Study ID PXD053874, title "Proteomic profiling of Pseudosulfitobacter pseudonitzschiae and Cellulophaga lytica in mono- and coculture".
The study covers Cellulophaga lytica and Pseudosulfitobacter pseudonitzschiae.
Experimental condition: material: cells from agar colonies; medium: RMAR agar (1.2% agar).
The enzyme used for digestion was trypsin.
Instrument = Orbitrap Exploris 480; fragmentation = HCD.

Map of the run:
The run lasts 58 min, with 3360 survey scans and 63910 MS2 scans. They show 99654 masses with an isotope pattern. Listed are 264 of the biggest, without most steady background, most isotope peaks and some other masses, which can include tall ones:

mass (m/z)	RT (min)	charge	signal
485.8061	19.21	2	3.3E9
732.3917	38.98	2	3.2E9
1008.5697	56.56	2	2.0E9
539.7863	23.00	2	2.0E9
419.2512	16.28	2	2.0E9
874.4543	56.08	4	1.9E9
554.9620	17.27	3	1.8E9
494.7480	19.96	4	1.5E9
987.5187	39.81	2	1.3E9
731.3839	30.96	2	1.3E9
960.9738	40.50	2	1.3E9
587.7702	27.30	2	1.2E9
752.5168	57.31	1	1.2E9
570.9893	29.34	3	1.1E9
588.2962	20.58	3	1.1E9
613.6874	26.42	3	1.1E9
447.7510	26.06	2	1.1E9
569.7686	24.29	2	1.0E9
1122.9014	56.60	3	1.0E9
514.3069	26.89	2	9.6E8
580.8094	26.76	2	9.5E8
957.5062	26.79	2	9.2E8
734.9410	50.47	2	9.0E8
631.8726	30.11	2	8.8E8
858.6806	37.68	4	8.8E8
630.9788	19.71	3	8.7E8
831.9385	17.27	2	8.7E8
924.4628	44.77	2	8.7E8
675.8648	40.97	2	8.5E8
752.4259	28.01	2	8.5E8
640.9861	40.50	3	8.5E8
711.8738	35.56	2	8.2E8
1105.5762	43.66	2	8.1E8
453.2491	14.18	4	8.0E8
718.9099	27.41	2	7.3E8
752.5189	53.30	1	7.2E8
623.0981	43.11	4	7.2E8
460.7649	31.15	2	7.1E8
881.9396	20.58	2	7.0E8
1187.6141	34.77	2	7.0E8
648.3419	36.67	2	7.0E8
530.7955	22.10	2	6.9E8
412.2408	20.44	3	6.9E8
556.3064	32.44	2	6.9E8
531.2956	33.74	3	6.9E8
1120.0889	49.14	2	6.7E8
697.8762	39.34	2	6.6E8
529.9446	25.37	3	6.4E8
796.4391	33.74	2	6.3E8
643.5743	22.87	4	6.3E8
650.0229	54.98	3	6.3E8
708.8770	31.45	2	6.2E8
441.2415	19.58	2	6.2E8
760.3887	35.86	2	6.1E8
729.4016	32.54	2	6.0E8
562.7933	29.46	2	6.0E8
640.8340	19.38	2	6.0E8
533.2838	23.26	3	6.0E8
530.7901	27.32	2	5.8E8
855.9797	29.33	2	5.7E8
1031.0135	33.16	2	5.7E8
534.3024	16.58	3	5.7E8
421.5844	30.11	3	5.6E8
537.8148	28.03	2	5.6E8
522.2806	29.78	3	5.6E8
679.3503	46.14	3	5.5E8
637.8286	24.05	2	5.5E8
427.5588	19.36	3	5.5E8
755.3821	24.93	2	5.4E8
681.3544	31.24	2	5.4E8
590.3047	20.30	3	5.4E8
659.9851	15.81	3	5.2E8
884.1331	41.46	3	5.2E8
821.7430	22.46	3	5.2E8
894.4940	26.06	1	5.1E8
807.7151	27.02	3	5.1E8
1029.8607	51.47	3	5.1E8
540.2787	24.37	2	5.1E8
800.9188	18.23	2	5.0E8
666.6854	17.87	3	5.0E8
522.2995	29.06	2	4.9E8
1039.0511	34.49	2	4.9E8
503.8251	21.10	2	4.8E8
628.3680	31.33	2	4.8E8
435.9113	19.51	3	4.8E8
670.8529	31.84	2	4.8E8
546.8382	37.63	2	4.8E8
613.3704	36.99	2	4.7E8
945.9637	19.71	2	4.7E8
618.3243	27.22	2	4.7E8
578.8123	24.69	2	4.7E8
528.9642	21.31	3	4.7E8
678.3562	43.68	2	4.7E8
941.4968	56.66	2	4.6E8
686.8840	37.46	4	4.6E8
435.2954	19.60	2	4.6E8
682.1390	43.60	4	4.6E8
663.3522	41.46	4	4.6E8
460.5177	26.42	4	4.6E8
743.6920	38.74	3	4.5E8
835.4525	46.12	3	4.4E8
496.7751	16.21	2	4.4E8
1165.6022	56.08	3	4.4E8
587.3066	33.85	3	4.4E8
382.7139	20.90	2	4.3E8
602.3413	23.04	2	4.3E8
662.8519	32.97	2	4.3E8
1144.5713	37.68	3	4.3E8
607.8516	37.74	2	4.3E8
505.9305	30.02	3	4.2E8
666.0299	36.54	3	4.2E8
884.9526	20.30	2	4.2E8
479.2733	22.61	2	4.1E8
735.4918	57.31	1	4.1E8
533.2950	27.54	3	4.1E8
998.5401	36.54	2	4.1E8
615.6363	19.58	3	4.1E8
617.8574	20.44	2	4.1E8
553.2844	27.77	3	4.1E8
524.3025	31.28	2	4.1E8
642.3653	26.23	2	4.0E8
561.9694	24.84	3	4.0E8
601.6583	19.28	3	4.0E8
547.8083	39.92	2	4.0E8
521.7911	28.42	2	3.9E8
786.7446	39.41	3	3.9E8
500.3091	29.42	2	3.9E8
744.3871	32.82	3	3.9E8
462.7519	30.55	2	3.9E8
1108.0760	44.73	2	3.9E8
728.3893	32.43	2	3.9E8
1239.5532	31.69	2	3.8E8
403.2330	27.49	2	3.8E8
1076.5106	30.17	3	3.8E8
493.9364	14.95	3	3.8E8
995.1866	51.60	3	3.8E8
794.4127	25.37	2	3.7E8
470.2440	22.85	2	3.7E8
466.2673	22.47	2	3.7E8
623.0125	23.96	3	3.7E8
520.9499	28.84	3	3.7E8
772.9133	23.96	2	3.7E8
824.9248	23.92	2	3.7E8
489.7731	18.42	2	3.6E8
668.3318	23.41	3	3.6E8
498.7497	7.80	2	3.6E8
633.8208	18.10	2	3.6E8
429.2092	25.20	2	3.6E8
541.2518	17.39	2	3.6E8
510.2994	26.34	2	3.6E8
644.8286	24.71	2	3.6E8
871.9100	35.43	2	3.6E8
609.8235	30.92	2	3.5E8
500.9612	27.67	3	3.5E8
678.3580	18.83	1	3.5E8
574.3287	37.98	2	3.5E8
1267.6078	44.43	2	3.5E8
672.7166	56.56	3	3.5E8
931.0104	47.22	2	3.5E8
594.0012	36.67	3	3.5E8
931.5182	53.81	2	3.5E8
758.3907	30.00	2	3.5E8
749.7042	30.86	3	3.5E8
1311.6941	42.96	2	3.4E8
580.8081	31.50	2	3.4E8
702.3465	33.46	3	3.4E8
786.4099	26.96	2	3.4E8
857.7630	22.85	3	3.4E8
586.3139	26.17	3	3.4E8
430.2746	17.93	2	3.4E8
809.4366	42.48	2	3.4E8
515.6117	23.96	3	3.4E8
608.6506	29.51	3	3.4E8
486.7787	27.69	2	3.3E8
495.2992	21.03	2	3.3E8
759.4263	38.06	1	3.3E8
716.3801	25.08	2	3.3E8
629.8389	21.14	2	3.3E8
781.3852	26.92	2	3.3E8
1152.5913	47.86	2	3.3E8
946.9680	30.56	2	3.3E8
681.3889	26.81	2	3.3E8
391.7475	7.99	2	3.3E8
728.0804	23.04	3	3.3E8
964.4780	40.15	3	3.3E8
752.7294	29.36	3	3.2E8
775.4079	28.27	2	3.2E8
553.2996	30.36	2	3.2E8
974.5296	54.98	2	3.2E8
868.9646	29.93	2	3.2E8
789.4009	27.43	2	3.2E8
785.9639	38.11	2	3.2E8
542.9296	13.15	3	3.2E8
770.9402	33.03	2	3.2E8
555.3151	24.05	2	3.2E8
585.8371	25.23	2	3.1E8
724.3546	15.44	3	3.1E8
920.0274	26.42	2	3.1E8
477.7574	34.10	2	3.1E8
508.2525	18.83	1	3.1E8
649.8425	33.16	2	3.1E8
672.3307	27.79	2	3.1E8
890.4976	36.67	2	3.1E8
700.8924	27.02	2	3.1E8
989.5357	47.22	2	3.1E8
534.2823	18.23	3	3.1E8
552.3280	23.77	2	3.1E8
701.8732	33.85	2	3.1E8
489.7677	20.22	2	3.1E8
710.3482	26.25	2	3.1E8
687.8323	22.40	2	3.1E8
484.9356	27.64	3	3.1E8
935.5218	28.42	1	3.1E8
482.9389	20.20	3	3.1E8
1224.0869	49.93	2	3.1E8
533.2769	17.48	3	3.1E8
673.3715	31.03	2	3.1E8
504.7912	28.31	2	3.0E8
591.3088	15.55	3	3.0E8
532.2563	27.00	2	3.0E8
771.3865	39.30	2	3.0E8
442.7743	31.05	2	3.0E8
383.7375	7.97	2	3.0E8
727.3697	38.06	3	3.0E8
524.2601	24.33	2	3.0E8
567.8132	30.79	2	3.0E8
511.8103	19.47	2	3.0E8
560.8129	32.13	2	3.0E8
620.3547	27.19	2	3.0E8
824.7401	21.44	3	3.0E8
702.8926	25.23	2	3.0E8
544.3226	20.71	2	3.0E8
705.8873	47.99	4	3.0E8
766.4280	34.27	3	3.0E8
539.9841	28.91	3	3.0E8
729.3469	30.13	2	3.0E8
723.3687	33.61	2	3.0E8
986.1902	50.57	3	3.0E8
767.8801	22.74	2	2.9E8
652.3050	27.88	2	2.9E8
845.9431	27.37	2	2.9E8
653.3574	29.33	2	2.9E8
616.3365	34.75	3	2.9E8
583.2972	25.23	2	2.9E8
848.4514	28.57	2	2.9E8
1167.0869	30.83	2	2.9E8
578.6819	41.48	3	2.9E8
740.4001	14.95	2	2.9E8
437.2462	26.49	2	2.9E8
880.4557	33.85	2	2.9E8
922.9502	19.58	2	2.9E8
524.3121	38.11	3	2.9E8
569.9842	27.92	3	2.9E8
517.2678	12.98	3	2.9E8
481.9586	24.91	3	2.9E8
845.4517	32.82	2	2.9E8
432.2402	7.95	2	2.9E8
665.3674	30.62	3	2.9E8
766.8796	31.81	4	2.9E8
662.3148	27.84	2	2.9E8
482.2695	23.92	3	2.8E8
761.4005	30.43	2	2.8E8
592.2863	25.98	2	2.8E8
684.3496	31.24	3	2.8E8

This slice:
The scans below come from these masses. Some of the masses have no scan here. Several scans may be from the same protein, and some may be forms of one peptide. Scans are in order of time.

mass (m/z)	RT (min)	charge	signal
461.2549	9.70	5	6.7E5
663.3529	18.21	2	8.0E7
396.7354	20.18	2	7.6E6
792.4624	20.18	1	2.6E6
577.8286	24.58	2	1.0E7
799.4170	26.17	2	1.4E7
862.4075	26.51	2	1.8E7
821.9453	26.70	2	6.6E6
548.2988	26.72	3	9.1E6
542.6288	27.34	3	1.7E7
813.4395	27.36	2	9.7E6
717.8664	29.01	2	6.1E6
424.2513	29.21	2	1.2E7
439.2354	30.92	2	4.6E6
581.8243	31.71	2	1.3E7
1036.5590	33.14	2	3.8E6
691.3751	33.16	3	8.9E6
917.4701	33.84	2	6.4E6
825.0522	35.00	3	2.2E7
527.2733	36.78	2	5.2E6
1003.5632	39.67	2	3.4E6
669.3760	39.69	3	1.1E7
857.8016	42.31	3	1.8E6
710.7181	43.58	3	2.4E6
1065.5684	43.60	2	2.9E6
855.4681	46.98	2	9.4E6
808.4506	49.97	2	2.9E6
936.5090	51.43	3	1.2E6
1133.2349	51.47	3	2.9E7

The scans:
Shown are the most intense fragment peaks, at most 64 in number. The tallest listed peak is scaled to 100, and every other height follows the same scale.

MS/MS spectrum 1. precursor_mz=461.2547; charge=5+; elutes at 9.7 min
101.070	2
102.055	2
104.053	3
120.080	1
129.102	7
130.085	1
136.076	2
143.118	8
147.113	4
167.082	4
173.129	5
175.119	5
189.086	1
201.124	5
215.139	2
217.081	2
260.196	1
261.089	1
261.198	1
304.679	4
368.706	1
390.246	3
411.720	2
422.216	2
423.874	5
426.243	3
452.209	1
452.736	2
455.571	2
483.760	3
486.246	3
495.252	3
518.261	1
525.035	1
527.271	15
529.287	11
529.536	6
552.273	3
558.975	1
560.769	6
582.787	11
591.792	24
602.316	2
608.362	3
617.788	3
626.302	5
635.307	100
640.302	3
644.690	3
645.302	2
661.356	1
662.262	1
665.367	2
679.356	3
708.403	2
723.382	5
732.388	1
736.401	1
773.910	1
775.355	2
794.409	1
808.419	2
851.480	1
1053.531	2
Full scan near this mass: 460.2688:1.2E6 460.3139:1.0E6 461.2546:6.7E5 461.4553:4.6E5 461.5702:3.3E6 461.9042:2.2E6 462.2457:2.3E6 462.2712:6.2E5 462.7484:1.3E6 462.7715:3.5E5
Fragment assignments: none made
Top candidate: no peptide assigned

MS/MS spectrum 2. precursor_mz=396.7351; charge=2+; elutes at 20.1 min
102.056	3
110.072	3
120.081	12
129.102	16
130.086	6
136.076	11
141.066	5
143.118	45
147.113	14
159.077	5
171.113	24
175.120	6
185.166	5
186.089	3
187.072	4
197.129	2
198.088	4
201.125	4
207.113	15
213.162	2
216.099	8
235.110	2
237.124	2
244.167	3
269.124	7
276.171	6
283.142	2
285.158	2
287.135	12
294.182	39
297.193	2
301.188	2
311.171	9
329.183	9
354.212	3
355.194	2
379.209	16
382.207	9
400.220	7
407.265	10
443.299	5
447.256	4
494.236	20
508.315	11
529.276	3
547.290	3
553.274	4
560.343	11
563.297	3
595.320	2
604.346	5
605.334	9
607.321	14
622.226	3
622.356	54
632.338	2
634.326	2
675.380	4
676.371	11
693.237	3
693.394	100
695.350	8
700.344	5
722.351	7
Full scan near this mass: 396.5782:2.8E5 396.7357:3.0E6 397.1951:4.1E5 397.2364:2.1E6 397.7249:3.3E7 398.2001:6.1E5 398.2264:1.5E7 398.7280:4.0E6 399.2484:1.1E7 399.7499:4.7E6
Fragment assignments:
147.113: y1
294.182: y2
407.265: y3
508.315: y4
622.356: y5
693.394: y6
171.113: b2
285.158: b3
129.102: y1-H2O
130.086: y1-NH3
276.171: y2-H2O
604.346: y5-H2O
605.334: y5-NH3
675.380: y6-H2O
676.371: y6-NH3
143.118: a2
186.089: int. AN
198.088: int. NT-H2O
216.099: int. NT
269.124: int. ANT-H2O
287.135: int. ANT
311.171: int. NTI-H2O
329.183: int. NTI
400.220: int. ANTI
120.081: immonium F
Top candidate: VANTIFK - near certain, 99%

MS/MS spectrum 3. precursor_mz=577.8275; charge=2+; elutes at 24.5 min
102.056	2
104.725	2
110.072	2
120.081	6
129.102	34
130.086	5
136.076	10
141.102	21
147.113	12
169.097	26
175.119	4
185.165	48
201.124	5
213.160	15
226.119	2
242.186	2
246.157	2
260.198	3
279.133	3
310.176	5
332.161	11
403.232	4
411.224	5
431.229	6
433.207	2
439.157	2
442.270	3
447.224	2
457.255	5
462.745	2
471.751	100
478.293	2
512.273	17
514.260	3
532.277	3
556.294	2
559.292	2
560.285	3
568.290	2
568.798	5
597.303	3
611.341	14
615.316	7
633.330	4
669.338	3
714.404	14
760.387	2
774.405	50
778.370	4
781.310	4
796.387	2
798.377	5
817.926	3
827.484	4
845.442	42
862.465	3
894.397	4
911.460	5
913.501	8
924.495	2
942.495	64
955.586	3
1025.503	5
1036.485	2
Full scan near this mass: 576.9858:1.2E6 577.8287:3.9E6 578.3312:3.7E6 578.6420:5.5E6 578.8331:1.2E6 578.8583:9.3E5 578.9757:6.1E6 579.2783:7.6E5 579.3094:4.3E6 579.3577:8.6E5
Fragment assignments:
147.113: y1
310.176: y2
411.224: y3
512.273: y4
611.341: y5
774.405: y6
845.442: y7
942.495: y8
471.751: y8++
213.160: b2
129.102: y1-H2O
130.086: y1-NH3
462.745: y8-H2O++
185.165: a2
141.102: int. PA-CO
169.097: int. PA
201.124: int. VT
332.161: int. PAY
431.229: int. VPAY
532.277: int. PAYVT
136.076: immonium Y
Top candidate: IVPAYVTTYK - near certain, 99%

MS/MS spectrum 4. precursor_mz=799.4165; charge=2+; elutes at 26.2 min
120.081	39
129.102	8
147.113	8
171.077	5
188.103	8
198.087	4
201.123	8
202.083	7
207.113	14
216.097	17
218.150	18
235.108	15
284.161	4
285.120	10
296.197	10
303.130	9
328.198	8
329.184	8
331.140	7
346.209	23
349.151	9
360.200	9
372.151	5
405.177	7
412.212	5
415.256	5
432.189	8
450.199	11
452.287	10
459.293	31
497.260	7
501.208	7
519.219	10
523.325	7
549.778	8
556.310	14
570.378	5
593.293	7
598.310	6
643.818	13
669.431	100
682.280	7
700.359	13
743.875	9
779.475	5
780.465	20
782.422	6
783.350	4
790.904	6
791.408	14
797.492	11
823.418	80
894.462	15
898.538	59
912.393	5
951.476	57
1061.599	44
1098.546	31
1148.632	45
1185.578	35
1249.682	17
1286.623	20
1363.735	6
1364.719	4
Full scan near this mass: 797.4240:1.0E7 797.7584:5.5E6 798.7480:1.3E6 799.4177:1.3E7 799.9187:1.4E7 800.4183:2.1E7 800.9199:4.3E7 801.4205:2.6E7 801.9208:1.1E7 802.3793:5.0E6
Fragment assignments:
147.113: y1
218.150: y2
346.209: y3
459.293: y4
669.431: y6
797.492: y7
898.538: y8
1061.599: y9
1148.632: y10
1249.682: y11
1363.735: y12
235.108: b2
349.151: b3
450.199: b4
129.102: y1-H2O
201.123: y2-NH3
328.198: y3-H2O
329.184: y3-NH3
780.465: y7-NH3
331.140: b3-H2O
432.189: b4-H2O
519.219: b5-H2O
682.280: b6-H2O
207.113: a2
790.904: p-NH3++
188.103: int. NT-CO
198.087: int. NT-H2O
202.083: int. SN
216.097: int. NT
285.120: int. SNT-H2O
303.130: int. SNT
452.287: int. QPIL
523.325: int. PILQA
120.081: immonium F
Top candidate: FSNTSYTQPILQAK - near certain, 99%

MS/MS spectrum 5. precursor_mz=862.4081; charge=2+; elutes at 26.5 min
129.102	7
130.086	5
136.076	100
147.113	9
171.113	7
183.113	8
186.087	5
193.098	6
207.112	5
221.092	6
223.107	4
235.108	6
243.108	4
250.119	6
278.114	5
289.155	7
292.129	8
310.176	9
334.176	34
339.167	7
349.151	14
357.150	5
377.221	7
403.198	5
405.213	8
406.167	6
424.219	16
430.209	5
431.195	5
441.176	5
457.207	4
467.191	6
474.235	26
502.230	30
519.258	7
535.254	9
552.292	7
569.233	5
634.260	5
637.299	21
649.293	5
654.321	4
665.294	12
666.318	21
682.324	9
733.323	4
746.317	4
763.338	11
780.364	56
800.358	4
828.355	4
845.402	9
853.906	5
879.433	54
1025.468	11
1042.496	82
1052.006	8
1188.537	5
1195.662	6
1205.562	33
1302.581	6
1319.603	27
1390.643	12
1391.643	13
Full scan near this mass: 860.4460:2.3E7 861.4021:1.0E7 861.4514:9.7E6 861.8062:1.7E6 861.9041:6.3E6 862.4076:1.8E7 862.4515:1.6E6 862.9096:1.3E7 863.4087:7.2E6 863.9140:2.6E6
Fragment assignments:
147.113: y1
310.176: y2
424.219: y3
666.318: y5
780.364: y6
879.433: y7
1042.496: y8
1205.562: y9
1319.603: y10
1390.643: y11
171.113: b2
334.176: b3
405.213: b4
519.258: b5
682.324: b6
129.102: y1-H2O
130.086: y1-NH3
535.254: y4-NH3
649.293: y5-NH3
763.338: y6-NH3
1025.468: y8-NH3
1188.537: y9-NH3
1302.581: y10-NH3
502.230: b5-NH3
665.294: b6-NH3
828.355: b7-NH3
377.221: a4
654.321: a6
186.087: int. AN
193.098: int. GY-CO
207.112: int. YA-CO
221.092: int. GY
235.108: int. YA
243.108: int. NQ
250.119: int. NY-CO
278.114: int. NY
292.129: int. GYA
349.151: int. YAN
357.150: int. NNQ
441.176: int. NYY
136.076: immonium Y
1391.643: y11 M+1
Top candidate: LGYANYYVNNQNYK - near certain, 99%

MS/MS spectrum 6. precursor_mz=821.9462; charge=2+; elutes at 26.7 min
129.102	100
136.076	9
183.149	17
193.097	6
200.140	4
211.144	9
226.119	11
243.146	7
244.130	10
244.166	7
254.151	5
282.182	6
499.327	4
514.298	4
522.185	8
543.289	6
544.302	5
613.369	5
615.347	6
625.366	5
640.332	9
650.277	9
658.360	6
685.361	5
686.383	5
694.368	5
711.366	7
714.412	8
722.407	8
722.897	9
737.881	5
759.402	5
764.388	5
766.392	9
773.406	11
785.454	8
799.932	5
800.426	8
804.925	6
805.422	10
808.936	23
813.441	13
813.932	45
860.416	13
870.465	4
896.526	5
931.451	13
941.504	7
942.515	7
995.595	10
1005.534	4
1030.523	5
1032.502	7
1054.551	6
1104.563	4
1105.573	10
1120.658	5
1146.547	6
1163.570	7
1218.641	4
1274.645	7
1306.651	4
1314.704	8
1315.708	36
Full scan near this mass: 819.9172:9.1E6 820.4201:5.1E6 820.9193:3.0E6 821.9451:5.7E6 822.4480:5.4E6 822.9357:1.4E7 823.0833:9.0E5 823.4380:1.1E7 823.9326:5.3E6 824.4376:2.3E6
Fragment assignments:
244.166: y2
543.289: y5
870.465: y8
941.504: y9
1104.563: y10
1314.704: y12
773.406: b7
129.102: y1-H2O
685.361: b6-NH3
813.441: p-NH3++
136.076: immonium Y
942.515: y9 M+1
Top candidate: EAKPLYADLVANNPK - very likely, 90%

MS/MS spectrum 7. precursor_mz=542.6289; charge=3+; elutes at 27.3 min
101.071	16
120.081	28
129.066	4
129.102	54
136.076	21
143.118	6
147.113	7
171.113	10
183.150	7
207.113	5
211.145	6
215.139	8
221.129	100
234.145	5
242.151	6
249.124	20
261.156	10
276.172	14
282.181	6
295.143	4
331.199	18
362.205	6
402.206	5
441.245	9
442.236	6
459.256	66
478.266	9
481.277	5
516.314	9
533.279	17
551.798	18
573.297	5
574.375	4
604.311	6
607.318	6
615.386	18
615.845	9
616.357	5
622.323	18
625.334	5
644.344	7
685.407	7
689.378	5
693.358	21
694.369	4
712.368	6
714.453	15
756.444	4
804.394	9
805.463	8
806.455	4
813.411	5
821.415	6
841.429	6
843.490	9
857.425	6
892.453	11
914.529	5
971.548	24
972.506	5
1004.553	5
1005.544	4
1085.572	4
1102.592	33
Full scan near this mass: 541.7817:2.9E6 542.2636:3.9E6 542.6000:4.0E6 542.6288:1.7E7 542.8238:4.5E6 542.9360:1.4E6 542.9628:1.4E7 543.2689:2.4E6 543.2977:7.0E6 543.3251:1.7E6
Fragment assignments:
147.113: y1
261.156: y2
362.205: y3
459.256: y4
622.323: y5
693.358: y6
821.415: y7
892.453: y8
1005.544: y9
1102.592: y10
551.798: y10++
615.845: y11++
689.378: y12++
249.124: b2
805.463: b7
1004.553: b9
129.102: y1-H2O
441.245: y4-H2O
804.394: y7-NH3
402.206: y7-H2O++
1085.572: y10-NH3
604.311: b5-NH3
221.129: a2
183.150: int. PL-CO
211.145: int. PL
276.172: int. FK
282.181: int. PLA
295.143: int. FF
481.277: int. PLAQA
644.344: int. PLAQAY
101.071: immonium Q
120.081: immonium F
136.076: immonium Y
Top candidate: TFFKPLAQAYPTNK - near certain, 99%
Another precursor seems to contribute: AGTMGHVSATSFFPSK [z=3] - b2 129.066, y2 234.145, y3 331.199, y4 478.266, y5 625.334, y6 712.368, y7 813.411

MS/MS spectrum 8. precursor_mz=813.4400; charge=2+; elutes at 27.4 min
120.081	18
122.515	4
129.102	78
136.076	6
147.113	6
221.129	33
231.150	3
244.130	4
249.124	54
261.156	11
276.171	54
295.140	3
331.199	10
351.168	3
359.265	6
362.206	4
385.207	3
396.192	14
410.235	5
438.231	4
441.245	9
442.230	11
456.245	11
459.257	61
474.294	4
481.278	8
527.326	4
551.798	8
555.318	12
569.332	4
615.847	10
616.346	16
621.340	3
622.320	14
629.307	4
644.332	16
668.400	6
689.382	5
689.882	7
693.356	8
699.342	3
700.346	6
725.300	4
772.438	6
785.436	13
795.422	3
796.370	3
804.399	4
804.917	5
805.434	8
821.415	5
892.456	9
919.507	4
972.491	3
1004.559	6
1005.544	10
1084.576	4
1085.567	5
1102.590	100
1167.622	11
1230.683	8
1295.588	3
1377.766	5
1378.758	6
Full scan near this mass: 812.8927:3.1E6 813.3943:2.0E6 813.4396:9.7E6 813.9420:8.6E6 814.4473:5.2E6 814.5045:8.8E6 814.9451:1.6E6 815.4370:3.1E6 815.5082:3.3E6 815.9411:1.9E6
Same neutral mass as scan 7, at another charge and at about the same time. Recurring here: that scan's y6, y7, y8, y9, y10, y10++, y11++ and y12++.
Fragment assignments:
147.113: y1
261.156: y2
362.206: y3
459.257: y4
622.320: y5
693.356: y6
821.415: y7
892.456: y8
1005.544: y9
1102.590: y10
551.798: y10++
1230.683: y11
615.847: y11++
1377.766: y12
689.382: y12++
249.124: b2
396.192: b3
621.340: b5
1004.559: b9
1167.622: b10
129.102: y1-H2O
244.130: y2-NH3
441.245: y4-H2O
442.230: y4-NH3
1084.576: y10-H2O
1085.567: y10-NH3
221.129: a2
276.171: int. FK
481.278: int. PLAQA
120.081: immonium F
136.076: immonium Y
689.882: y12++ M+1
1378.758: y12 M+1
Top candidate: TFFKPLAQAYPTNK - near certain, 99%

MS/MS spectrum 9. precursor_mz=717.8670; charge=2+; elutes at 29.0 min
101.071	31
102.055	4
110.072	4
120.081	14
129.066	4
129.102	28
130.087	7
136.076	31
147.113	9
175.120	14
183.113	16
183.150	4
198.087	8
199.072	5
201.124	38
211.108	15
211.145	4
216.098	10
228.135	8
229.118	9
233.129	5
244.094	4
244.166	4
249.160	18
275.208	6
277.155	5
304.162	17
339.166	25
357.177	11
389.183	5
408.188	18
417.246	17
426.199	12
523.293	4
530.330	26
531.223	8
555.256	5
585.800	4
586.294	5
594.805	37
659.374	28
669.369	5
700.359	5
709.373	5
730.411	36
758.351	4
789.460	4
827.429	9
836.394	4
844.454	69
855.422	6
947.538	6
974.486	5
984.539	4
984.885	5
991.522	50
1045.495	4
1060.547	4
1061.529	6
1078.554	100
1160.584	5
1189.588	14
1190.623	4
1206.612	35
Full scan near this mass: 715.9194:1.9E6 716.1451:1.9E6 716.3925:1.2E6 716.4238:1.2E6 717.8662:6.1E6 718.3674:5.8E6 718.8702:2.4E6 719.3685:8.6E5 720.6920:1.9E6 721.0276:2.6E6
Fragment assignments:
175.120: y1
304.162: y2
417.246: y3
530.330: y4
659.374: y5
730.411: y6
844.454: y7
991.522: y8
1078.554: y9
1206.612: y10
229.118: b2
357.177: b3
827.429: y7-NH3
1060.547: y9-H2O
1061.529: y9-NH3
1189.588: y10-NH3
594.805: y10-H2O++
211.108: b2-H2O
339.166: b3-H2O
426.199: b4-H2O
758.351: b7-H2O
102.055: a1
201.124: a2
198.087: int. QS-H2O
216.098: int. QS
228.135: int. VQ
101.071: immonium Q
120.081: immonium F
Top candidate: EVQSFNAELIER - near certain, 99%

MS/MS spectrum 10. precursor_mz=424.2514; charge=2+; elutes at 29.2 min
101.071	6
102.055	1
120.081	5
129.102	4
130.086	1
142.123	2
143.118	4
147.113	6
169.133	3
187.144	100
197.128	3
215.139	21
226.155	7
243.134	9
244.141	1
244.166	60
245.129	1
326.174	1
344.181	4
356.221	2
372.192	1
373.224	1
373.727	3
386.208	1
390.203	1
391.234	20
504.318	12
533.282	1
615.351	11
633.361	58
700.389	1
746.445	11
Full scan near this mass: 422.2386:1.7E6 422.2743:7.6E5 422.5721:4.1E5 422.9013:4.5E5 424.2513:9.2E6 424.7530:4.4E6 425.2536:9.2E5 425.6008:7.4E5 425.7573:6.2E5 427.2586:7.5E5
Fragment assignments:
147.113: y1
244.166: y2
391.234: y3
504.318: y4
633.361: y5
746.445: y6
373.727: y6++
215.139: b2
344.181: b3
129.102: y1-H2O
130.086: y1-NH3
226.155: y2-H2O
373.224: y3-H2O
615.351: y5-H2O
197.128: b2-H2O
326.174: b3-H2O
187.144: a2
243.134: int. LE
245.129: int. FP
356.221: int. LEI
372.192: int. EIF-H2O
390.203: int. EIF
102.055: immonium E
120.081: immonium F
Top candidate: TLEIFPK - near certain, 99%

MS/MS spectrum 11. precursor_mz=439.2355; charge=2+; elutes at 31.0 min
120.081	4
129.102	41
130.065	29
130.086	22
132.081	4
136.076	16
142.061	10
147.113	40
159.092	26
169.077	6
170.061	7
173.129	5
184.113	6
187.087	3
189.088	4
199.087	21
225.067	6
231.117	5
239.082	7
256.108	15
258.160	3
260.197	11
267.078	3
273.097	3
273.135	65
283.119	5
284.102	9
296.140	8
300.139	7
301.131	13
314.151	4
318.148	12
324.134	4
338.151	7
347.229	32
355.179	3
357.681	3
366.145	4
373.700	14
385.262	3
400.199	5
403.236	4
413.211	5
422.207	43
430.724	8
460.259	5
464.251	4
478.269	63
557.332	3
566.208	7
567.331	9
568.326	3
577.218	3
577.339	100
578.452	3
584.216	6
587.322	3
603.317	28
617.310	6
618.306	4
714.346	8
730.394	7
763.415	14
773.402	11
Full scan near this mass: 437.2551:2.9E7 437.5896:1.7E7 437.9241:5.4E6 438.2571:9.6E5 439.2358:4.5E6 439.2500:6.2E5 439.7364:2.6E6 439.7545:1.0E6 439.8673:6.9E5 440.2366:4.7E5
Fragment assignments:
147.113: y1
260.197: y2
347.229: y3
478.269: y4
577.339: y5
763.415: y6
301.131: b2
400.199: b3
129.102: y1-H2O
130.086: y1-NH3
460.259: y4-H2O
373.700: y6-NH3++
283.119: b2-H2O
284.102: b2-NH3
273.135: a2
430.724: p-NH3++
231.117: int. VM
300.139: int. VMS-H2O
318.148: int. VMS
159.092: immonium W
Top candidate: NWVMSLK - near certain, 99%

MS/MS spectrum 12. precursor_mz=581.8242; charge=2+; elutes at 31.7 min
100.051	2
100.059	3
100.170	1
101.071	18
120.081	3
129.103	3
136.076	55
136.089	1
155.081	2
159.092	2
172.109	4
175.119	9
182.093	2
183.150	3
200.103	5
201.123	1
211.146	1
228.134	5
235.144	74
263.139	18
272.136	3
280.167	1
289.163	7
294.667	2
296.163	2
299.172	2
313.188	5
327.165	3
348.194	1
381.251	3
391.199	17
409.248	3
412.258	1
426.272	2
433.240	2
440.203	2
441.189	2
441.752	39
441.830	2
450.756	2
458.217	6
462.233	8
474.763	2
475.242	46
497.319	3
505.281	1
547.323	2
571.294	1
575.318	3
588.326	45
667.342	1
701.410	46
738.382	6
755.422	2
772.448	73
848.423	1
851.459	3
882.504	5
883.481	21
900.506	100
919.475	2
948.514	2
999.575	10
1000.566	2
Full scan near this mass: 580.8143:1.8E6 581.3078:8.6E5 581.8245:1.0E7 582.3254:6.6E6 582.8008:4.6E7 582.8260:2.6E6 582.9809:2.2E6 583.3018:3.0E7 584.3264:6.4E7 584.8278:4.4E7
Fragment assignments:
175.119: y1
289.163: y2
475.242: y3
588.326: y4
294.667: y4++
701.410: y5
772.448: y6
900.506: y7
450.756: y7++
999.575: y8
263.139: b2
391.199: b3
462.233: b4
575.318: b5
272.136: y2-NH3
458.217: y3-NH3
571.294: y4-NH3
755.422: y6-NH3
883.481: y7-NH3
235.144: a2
547.323: a5
172.109: int. QA-CO
200.103: int. QA
228.134: int. VQ
299.172: int. VQA
313.188: int. QAL
412.258: int. VQAL
426.272: int. QALI
101.071: immonium Q
136.076: immonium Y
159.092: immonium W
Top candidate: YVQALIWNR - near certain, 99%

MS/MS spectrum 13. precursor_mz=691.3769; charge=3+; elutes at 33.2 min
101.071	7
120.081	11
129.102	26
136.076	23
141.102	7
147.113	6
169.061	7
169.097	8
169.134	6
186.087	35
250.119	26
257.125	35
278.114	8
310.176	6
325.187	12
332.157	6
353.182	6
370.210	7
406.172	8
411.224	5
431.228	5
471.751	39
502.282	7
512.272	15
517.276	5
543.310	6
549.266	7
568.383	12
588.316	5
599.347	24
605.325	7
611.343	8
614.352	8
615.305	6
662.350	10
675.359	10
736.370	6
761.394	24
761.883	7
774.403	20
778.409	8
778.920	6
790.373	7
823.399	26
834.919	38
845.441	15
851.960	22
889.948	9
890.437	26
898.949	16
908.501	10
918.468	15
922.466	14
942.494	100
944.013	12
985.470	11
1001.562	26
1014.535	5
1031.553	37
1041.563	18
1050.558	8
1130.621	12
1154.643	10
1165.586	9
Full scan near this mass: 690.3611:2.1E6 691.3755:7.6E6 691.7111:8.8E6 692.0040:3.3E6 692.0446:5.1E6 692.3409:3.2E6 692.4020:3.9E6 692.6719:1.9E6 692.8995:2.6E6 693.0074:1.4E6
Relative to scan 3, this peptide measures about 917.47 Da heavier. Recurring here: that scan's y2, y3, y4, y5, y6, y7, y8 and y8++. Shifted by that mass: scan 3's b2 to 1130.621 (b11 here).
Fragment assignments:
147.113: y1
310.176: y2
411.224: y3
512.272: y4
611.343: y5
774.403: y6
845.441: y7
942.494: y8
471.751: y8++
1041.563: y9
1154.643: y10
851.960: y15++
908.501: y16++
944.013: y17++
186.087: b2
257.125: b3
370.210: b4
517.276: b5
588.316: b6
790.373: b8
918.468: b9
1031.553: b10
1130.621: b11
129.102: y1-H2O
169.061: b2-NH3
353.182: b4-NH3
1014.535: b10-NH3
141.102: int. PA-CO
169.097: int. PA
431.228: int. VPAY
120.081: immonium F
136.076: immonium Y
Top candidate: ANALFASDKIVPAYVTTYK - near certain, 99%
Another precursor seems to contribute: NYQFGDALDKVSMTESLR [z=3] - b2 278.114, b3 406.172, y5 605.325, y6 736.370, y7 823.399, y8 922.466, y9 1050.558, y10 1165.586

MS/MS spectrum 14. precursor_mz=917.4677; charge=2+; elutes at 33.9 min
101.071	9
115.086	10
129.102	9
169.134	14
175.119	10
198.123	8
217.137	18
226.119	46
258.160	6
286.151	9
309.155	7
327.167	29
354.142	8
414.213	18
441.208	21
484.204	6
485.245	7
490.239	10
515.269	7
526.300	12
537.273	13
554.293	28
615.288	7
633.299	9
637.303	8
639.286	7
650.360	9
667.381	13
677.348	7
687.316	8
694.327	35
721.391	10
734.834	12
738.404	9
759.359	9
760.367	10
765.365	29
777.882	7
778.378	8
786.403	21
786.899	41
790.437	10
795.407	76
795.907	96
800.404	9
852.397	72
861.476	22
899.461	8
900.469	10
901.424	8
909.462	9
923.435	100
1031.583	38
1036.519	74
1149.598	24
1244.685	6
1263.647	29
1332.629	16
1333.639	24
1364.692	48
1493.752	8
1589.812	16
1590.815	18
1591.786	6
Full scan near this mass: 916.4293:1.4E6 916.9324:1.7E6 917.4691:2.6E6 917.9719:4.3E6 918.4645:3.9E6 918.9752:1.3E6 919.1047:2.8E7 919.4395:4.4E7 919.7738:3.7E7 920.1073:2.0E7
Fragment assignments:
175.119: y1
490.239: y4
637.303: y5
694.327: y6
765.365: y7
852.397: y8
923.435: y9
1036.519: y10
1149.598: y11
1263.647: y12
1364.692: y13
1589.812: y15
795.407: y15++
786.403: y15-H2O++
786.899: y15-NH3++
217.137: a2
198.123: int. PQ-CO
226.119: int. PQ
309.155: int. PQT-H2O
327.167: int. PQT
441.208: int. PQTN
554.293: int. PQTNL
667.381: int. PQTNLL
101.071: immonium Q
795.907: y15++ M+1
1590.815: y15 M+1
Top candidate: LMPQTNLLASAGFNNSR - near certain, 99%

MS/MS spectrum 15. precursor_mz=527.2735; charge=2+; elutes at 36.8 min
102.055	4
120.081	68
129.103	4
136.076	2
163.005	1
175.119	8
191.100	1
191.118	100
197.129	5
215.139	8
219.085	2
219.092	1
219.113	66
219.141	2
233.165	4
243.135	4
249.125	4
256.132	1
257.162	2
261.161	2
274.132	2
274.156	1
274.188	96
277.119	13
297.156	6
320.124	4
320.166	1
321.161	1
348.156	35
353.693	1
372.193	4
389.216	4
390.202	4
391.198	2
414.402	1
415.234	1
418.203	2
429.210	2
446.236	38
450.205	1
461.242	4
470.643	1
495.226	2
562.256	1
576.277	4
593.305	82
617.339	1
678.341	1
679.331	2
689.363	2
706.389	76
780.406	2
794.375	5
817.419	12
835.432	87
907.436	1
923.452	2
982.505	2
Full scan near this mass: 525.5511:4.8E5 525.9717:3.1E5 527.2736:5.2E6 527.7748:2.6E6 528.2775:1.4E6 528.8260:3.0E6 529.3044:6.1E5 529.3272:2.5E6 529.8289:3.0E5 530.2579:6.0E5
Fragment assignments:
175.119: y1
274.188: y2
389.216: y3
446.236: y4
593.305: y5
297.156: y5++
706.389: y6
835.432: y7
982.505: y8
219.113: b2
348.156: b3
461.242: b4
257.162: y2-NH3
429.210: y4-NH3
576.277: y5-NH3
689.363: y6-NH3
817.419: y7-H2O
191.118: a2
215.139: int. EL-CO
233.165: int. LF-CO
243.135: int. EL
249.125: int. FE-CO
261.161: int. LF
277.119: int. FE
320.124: int. FGD
372.193: int. FEL-H2O
390.202: int. FEL
102.055: immonium E
120.081: immonium F
Top candidate: AFELFGDVR - near certain, 99%

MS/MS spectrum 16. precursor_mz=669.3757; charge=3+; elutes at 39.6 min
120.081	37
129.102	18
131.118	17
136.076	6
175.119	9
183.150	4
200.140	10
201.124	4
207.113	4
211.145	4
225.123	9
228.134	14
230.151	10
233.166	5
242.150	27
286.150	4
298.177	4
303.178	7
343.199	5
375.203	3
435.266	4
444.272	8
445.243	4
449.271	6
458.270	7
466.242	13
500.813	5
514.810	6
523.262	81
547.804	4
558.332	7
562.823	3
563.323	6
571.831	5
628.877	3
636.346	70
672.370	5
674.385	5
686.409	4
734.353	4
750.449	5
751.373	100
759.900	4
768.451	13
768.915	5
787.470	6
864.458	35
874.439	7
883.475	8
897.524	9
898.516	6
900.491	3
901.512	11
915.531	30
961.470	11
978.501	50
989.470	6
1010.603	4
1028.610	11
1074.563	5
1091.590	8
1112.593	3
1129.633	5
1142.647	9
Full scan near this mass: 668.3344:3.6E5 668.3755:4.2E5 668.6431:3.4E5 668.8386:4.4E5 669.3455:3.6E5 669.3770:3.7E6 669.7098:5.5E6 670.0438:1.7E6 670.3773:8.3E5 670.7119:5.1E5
Fragment assignments:
175.119: y1
303.178: y2
466.242: y3
523.262: y4
636.346: y5
751.373: y6
864.458: y7
978.501: y8
1091.590: y9
242.150: b2
343.199: b3
915.531: b8
458.270: b8++
1028.610: b9
514.810: b9++
1142.647: b10
571.831: b10++
286.150: y2-NH3
734.353: y6-NH3
961.470: y8-NH3
1074.563: y9-NH3
759.900: y13-NH3++
225.123: b2-NH3
750.449: b7-H2O
897.524: b8-H2O
1010.603: b9-H2O
562.823: b10-H2O++
563.323: b10-NH3++
183.150: int. PL-CO
200.140: int. LN-CO
201.124: int. LS
211.145: int. PL
228.134: int. LN
230.151: int. TK
298.177: int. PLS
375.203: int. FLN
445.243: int. PLSF
558.332: int. PLSFL
672.370: int. PLSFLN
120.081: immonium F
136.076: immonium Y
Top candidate: LQTKPLSFLNLDLGYQR - near certain, 99%

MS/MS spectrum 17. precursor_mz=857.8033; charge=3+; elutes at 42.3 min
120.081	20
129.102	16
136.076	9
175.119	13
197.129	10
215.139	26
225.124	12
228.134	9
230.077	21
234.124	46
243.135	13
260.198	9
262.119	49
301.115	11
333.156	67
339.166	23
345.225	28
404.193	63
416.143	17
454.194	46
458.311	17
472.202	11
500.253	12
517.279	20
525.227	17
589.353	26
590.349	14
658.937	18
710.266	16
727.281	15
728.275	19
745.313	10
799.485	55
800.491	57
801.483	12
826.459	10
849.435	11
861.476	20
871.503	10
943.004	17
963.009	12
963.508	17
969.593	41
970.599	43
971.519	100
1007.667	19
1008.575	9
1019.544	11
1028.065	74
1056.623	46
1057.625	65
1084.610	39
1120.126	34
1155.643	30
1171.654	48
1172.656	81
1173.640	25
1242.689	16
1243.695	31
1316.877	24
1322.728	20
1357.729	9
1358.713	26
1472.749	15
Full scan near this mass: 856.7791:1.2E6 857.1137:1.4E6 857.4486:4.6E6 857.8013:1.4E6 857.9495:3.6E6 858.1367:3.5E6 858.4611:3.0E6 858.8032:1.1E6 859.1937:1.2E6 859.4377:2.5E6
Fragment assignments:
260.198: y2
1008.575: y8
1322.728: y11
861.476: y15++
943.004: y16++
971.519: y17++
1028.065: y18++
1084.610: y19++
1120.126: y20++
1155.643: y21++
262.119: b2
333.156: b3
404.193: b4
517.279: b5
129.102: y1-H2O
963.009: y17-NH3++
1019.544: y18-NH3++
500.253: b5-NH3
234.124: a2
120.081: immonium F
136.076: immonium Y
963.508: y17-NH3++ M+1
Top candidate: NFAAILGYANTLSNLKEYKEALK - very likely, 90%
Another precursor seems to contribute: ELNDADSIGPIMLGLR [z=2] - y1 175.119, b2 243.135, y3 345.225, y4 458.311, b4 472.202, y5 589.353, y7 799.485, y9 969.593, y10 1056.623, y11 1171.654, y12 1242.689

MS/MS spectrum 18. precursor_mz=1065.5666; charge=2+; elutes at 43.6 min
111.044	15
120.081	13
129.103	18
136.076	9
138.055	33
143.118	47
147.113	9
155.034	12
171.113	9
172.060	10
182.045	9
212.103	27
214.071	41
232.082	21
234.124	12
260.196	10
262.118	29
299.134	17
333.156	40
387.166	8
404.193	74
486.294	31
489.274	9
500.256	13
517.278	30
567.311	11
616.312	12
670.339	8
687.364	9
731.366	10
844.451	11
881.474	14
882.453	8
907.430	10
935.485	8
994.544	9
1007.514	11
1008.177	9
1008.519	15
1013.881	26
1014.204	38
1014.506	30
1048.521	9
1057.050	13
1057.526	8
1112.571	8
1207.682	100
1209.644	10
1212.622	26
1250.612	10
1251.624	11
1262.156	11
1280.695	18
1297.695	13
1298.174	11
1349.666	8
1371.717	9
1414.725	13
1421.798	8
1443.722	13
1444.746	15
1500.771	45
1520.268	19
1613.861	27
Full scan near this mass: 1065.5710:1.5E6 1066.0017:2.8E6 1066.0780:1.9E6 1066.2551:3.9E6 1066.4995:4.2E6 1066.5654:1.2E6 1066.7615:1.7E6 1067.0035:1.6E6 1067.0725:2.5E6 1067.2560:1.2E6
Against scan 17, this peptide measures about 441.27 Da lighter. Shared peaks include that scan's b2, b3, b4 and b5. Moved by the same mass: scan 17's y8 to 567.311 (y4 here), y11 to 881.474 (y7 here).
Fragment assignments:
147.113: y1
567.311: y4
881.474: y7
994.544: y8
1209.644: y10
1280.695: y11
1500.771: y13
1613.861: y14
262.118: b2
333.156: b3
404.193: b4
517.278: b5
129.103: y1-H2O
387.166: b4-NH3
500.256: b5-NH3
234.124: a2
1057.050: p-NH3++
120.081: immonium F
136.076: immonium Y
Top candidate: NFAAILGYANTLSNLKEYK - near certain, 99%

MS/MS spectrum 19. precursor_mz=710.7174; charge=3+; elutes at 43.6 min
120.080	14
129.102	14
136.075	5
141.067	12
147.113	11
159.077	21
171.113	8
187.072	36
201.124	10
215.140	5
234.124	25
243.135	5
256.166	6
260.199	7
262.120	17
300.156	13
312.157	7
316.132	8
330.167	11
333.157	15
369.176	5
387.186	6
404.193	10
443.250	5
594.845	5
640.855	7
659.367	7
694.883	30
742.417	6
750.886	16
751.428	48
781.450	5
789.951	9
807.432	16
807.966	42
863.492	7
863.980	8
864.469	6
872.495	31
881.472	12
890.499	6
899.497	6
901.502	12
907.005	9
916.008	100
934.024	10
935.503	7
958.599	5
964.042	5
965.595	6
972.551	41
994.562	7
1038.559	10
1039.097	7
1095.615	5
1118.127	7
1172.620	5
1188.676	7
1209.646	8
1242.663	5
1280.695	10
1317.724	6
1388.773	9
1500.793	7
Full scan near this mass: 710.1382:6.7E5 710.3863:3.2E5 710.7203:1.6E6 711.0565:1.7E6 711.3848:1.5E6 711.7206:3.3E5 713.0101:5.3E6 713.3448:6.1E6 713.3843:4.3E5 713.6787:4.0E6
Same neutral mass as scan 18, at another charge and at about the same time. Recurring here: scan 18's b3, b4, y1, y7, y8, y10, y11 and y13.
Fragment assignments:
147.113: y1
881.472: y7
994.562: y8
1095.615: y9
1209.646: y10
1280.695: y11
640.855: y11++
1500.793: y13
750.886: y13++
807.432: y14++
863.980: y15++
899.497: y16++
262.120: b2
333.157: b3
404.193: b4
129.102: y1-H2O
890.499: y16-H2O++
316.132: b3-NH3
234.124: a2
256.166: int. AAI
120.080: immonium F
136.075: immonium Y
Top candidate: NFAAILGYANTLSNLKEYK - near certain, 99%
Another precursor seems to contribute: GELSEILAETEKEEKALLK [z=3] - b2 187.072, y2 260.199, b3 300.156, y8 958.599, y11 1317.724, y12 1388.773

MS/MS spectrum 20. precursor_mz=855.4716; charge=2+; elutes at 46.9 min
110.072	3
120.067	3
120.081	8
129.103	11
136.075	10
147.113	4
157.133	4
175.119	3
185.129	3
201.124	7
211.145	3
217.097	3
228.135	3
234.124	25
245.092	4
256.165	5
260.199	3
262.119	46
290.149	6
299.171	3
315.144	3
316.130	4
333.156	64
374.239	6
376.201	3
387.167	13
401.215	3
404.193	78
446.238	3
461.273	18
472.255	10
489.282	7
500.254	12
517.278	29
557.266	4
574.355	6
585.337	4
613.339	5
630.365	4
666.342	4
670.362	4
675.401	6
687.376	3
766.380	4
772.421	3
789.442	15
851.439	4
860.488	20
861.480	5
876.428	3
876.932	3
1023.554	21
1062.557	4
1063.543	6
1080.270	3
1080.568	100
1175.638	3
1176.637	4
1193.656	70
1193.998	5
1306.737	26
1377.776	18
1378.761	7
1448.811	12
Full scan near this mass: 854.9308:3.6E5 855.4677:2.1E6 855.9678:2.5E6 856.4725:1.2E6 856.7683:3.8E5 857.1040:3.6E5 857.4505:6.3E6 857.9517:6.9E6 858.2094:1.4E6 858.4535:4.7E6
Compared with scan 18, this peptide measures about 420.19 Da lighter. Recurring here: that scan's b2, b3, b4, b5 and y1. Moved by the same mass: that scan's y7 to 461.273 (y4 here), y8 to 574.355 (y5 here), y10 to 789.442 (y7 here), y11 to 860.488 (y8 here), y13 to 1080.568 (y10 here).
Fragment assignments:
147.113: y1
260.199: y2
374.239: y3
461.273: y4
574.355: y5
675.401: y6
789.442: y7
860.488: y8
1023.554: y9
1080.568: y10
1193.656: y11
1306.737: y12
1377.776: y13
1448.811: y14
262.119: b2
333.156: b3
404.193: b4
517.278: b5
630.365: b6
687.376: b7
129.103: y1-H2O
772.421: y7-NH3
1062.557: y10-H2O
1063.543: y10-NH3
1175.638: y11-H2O
1176.637: y11-NH3
245.092: b2-NH3
315.144: b3-H2O
316.130: b3-NH3
387.167: b4-NH3
500.254: b5-NH3
613.339: b6-NH3
670.362: b7-NH3
234.124: a2
489.282: a5
157.133: int. AI-CO
185.129: int. AI
201.124: int. LS
228.135: int. NL
256.165: int. AAI
290.149: int. FAA
120.081: immonium F
136.075: immonium Y
Top candidate: NFAAILGYANTLSNLK - very likely, 90%

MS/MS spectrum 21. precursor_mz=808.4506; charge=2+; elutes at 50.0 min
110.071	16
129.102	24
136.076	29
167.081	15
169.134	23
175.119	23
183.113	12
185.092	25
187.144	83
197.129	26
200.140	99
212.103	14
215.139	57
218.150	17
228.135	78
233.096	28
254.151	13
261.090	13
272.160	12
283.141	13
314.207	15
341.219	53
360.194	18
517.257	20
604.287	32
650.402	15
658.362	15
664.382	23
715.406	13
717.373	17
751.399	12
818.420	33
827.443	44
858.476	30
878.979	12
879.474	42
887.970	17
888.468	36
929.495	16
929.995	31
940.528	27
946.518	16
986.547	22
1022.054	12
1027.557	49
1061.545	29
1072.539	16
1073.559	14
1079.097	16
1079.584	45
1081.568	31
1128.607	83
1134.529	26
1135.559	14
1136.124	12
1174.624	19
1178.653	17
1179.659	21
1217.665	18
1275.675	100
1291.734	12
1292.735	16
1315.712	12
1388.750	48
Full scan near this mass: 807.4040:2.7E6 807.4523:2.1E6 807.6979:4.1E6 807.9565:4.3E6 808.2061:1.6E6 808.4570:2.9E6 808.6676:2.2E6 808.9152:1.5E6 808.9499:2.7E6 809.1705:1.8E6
Fragment assignments:
175.119: y1
664.382: y5
827.443: y6
940.528: y7
1027.557: y8
1128.607: y9
1275.675: y10
1388.750: y11
228.135: b2
341.219: b3
658.362: b6-H2O
200.140: a2
136.076: immonium Y
Top candidate: NLLFTSLYYNVLR - near certain, 99%
Another precursor seems to contribute: TLVATLPVYLNALTGNGVHLVTVNDYLAKR [z=4] - b2 215.139, b3 314.207, y5 650.402, y7 879.474, y9 1079.584, y10 1178.653, y11 1291.734

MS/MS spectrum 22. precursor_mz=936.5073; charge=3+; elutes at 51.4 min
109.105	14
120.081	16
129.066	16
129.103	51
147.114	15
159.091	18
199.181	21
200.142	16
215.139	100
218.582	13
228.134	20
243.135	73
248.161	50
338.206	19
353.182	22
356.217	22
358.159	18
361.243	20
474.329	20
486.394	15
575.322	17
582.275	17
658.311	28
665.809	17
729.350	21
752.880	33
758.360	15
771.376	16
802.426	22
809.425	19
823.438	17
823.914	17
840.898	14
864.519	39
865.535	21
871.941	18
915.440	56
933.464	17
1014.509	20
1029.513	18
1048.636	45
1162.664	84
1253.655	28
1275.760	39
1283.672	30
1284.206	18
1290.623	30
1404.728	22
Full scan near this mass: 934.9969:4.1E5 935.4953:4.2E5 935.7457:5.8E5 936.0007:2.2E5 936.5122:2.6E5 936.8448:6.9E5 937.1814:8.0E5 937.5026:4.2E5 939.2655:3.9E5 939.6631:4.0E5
Fragment assignments:
147.114: y1
248.161: y2
361.243: y3
474.329: y4
864.519: y7
1048.636: y9
1162.664: y10
1275.760: y11
243.135: b2
356.217: b3
1029.513: b18++
129.103: y1-H2O
338.206: b3-H2O
582.275: b5-H2O
729.350: b6-H2O
665.809: b11-H2O++
758.360: b13-NH3++
871.941: b15-NH3++
215.139: a2
228.134: int. LN
358.159: int. LED
120.081: immonium F
Top candidate: EILEDFKDDKDALLNLANIYLITK - very likely, 90%

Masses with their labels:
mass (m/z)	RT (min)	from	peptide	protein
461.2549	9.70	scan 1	unassigned	-
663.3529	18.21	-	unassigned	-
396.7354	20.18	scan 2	VANTIFK	Tetratricopeptide TPR_2 repeat-containing protein (F0RGN3)
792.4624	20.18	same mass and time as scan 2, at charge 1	VANTIFK	Tetratricopeptide TPR_2 repeat-containing protein (F0RGN3)
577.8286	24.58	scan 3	IVPAYVTTYK	Tetratricopeptide TPR_2 repeat-containing protein (F0RGN3)
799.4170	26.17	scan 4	FSNTSYTQPILQAK	Tetratricopeptide TPR_2 repeat-containing protein (F0RGN3)
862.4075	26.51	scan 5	LGYANYYVNNQNYK	Tetratricopeptide TPR_2 repeat-containing protein (F0RGN3)
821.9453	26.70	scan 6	EAKPLYADLVANNPK	Tetratricopeptide TPR_2 repeat-containing protein (F0RGN3)
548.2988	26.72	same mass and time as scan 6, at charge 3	EAKPLYADLVANNPK	Tetratricopeptide TPR_2 repeat-containing protein (F0RGN3)
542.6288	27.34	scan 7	TFFKPLAQAYPTNK	Tetratricopeptide TPR_2 repeat-containing protein (F0RGN3)
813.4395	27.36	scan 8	TFFKPLAQAYPTNK	Tetratricopeptide TPR_2 repeat-containing protein (F0RGN3)
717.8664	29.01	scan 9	EVQSFNAELIER	Tetratricopeptide TPR_2 repeat-containing protein (F0RGN3)
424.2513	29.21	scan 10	TLEIFPK	Tetratricopeptide TPR_2 repeat-containing protein (F0RGN3)
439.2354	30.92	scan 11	NWVMSLK	Tetratricopeptide TPR_2 repeat-containing protein (F0RGN3)
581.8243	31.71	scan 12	YVQALIWNR	Tetratricopeptide TPR_2 repeat-containing protein (F0RGN3)
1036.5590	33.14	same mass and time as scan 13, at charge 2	ANALFASDKIVPAYVTTYK	Tetratricopeptide TPR_2 repeat-containing protein (F0RGN3)
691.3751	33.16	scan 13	ANALFASDKIVPAYVTTYK	Tetratricopeptide TPR_2 repeat-containing protein (F0RGN3)
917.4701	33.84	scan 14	LMPQTNLLASAGFNNSR	Tetratricopeptide TPR_2 repeat-containing protein (F0RGN3)
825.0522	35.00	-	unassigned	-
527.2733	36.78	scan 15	AFELFGDVR	Tetratricopeptide TPR_2 repeat-containing protein (F0RGN3)
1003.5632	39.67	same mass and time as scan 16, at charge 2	LQTKPLSFLNLDLGYQR	Tetratricopeptide TPR_2 repeat-containing protein (F0RGN3)
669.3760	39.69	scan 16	LQTKPLSFLNLDLGYQR	Tetratricopeptide TPR_2 repeat-containing protein (F0RGN3)
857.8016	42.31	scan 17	NFAAILGYANTLSNLKEYKEALK	Tetratricopeptide TPR_2 repeat-containing protein (F0RGN3)
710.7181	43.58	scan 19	NFAAILGYANTLSNLKEYK	Tetratricopeptide TPR_2 repeat-containing protein (F0RGN3)
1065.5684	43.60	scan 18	NFAAILGYANTLSNLKEYK	Tetratricopeptide TPR_2 repeat-containing protein (F0RGN3)
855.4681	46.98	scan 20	NFAAILGYANTLSNLK	Tetratricopeptide TPR_2 repeat-containing protein (F0RGN3)
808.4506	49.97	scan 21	NLLFTSLYYNVLR	Tetratricopeptide TPR_2 repeat-containing protein (F0RGN3)
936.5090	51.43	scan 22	EILEDFKDDKDALLNLANIYLITK	Tetratricopeptide TPR_2 repeat-containing protein (F0RGN3)
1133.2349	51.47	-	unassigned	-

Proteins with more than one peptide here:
- Scans 2, 3, 4, 5, 6, 7, 8, 9, 10, 11, 12, 13, 14, 15, 16, 17, 18, 19, 20, 21 and 22: 19 peptides of Tetratricopeptide TPR_2 repeat-containing protein (Celly_1234, F0RGN3). These scans cover residues 39-52, 70-76, 104-141, 165-178, 186-209, 275-283, 303-309, 344-369, 451-510, 547-559 and 590-598 of its 690 residues.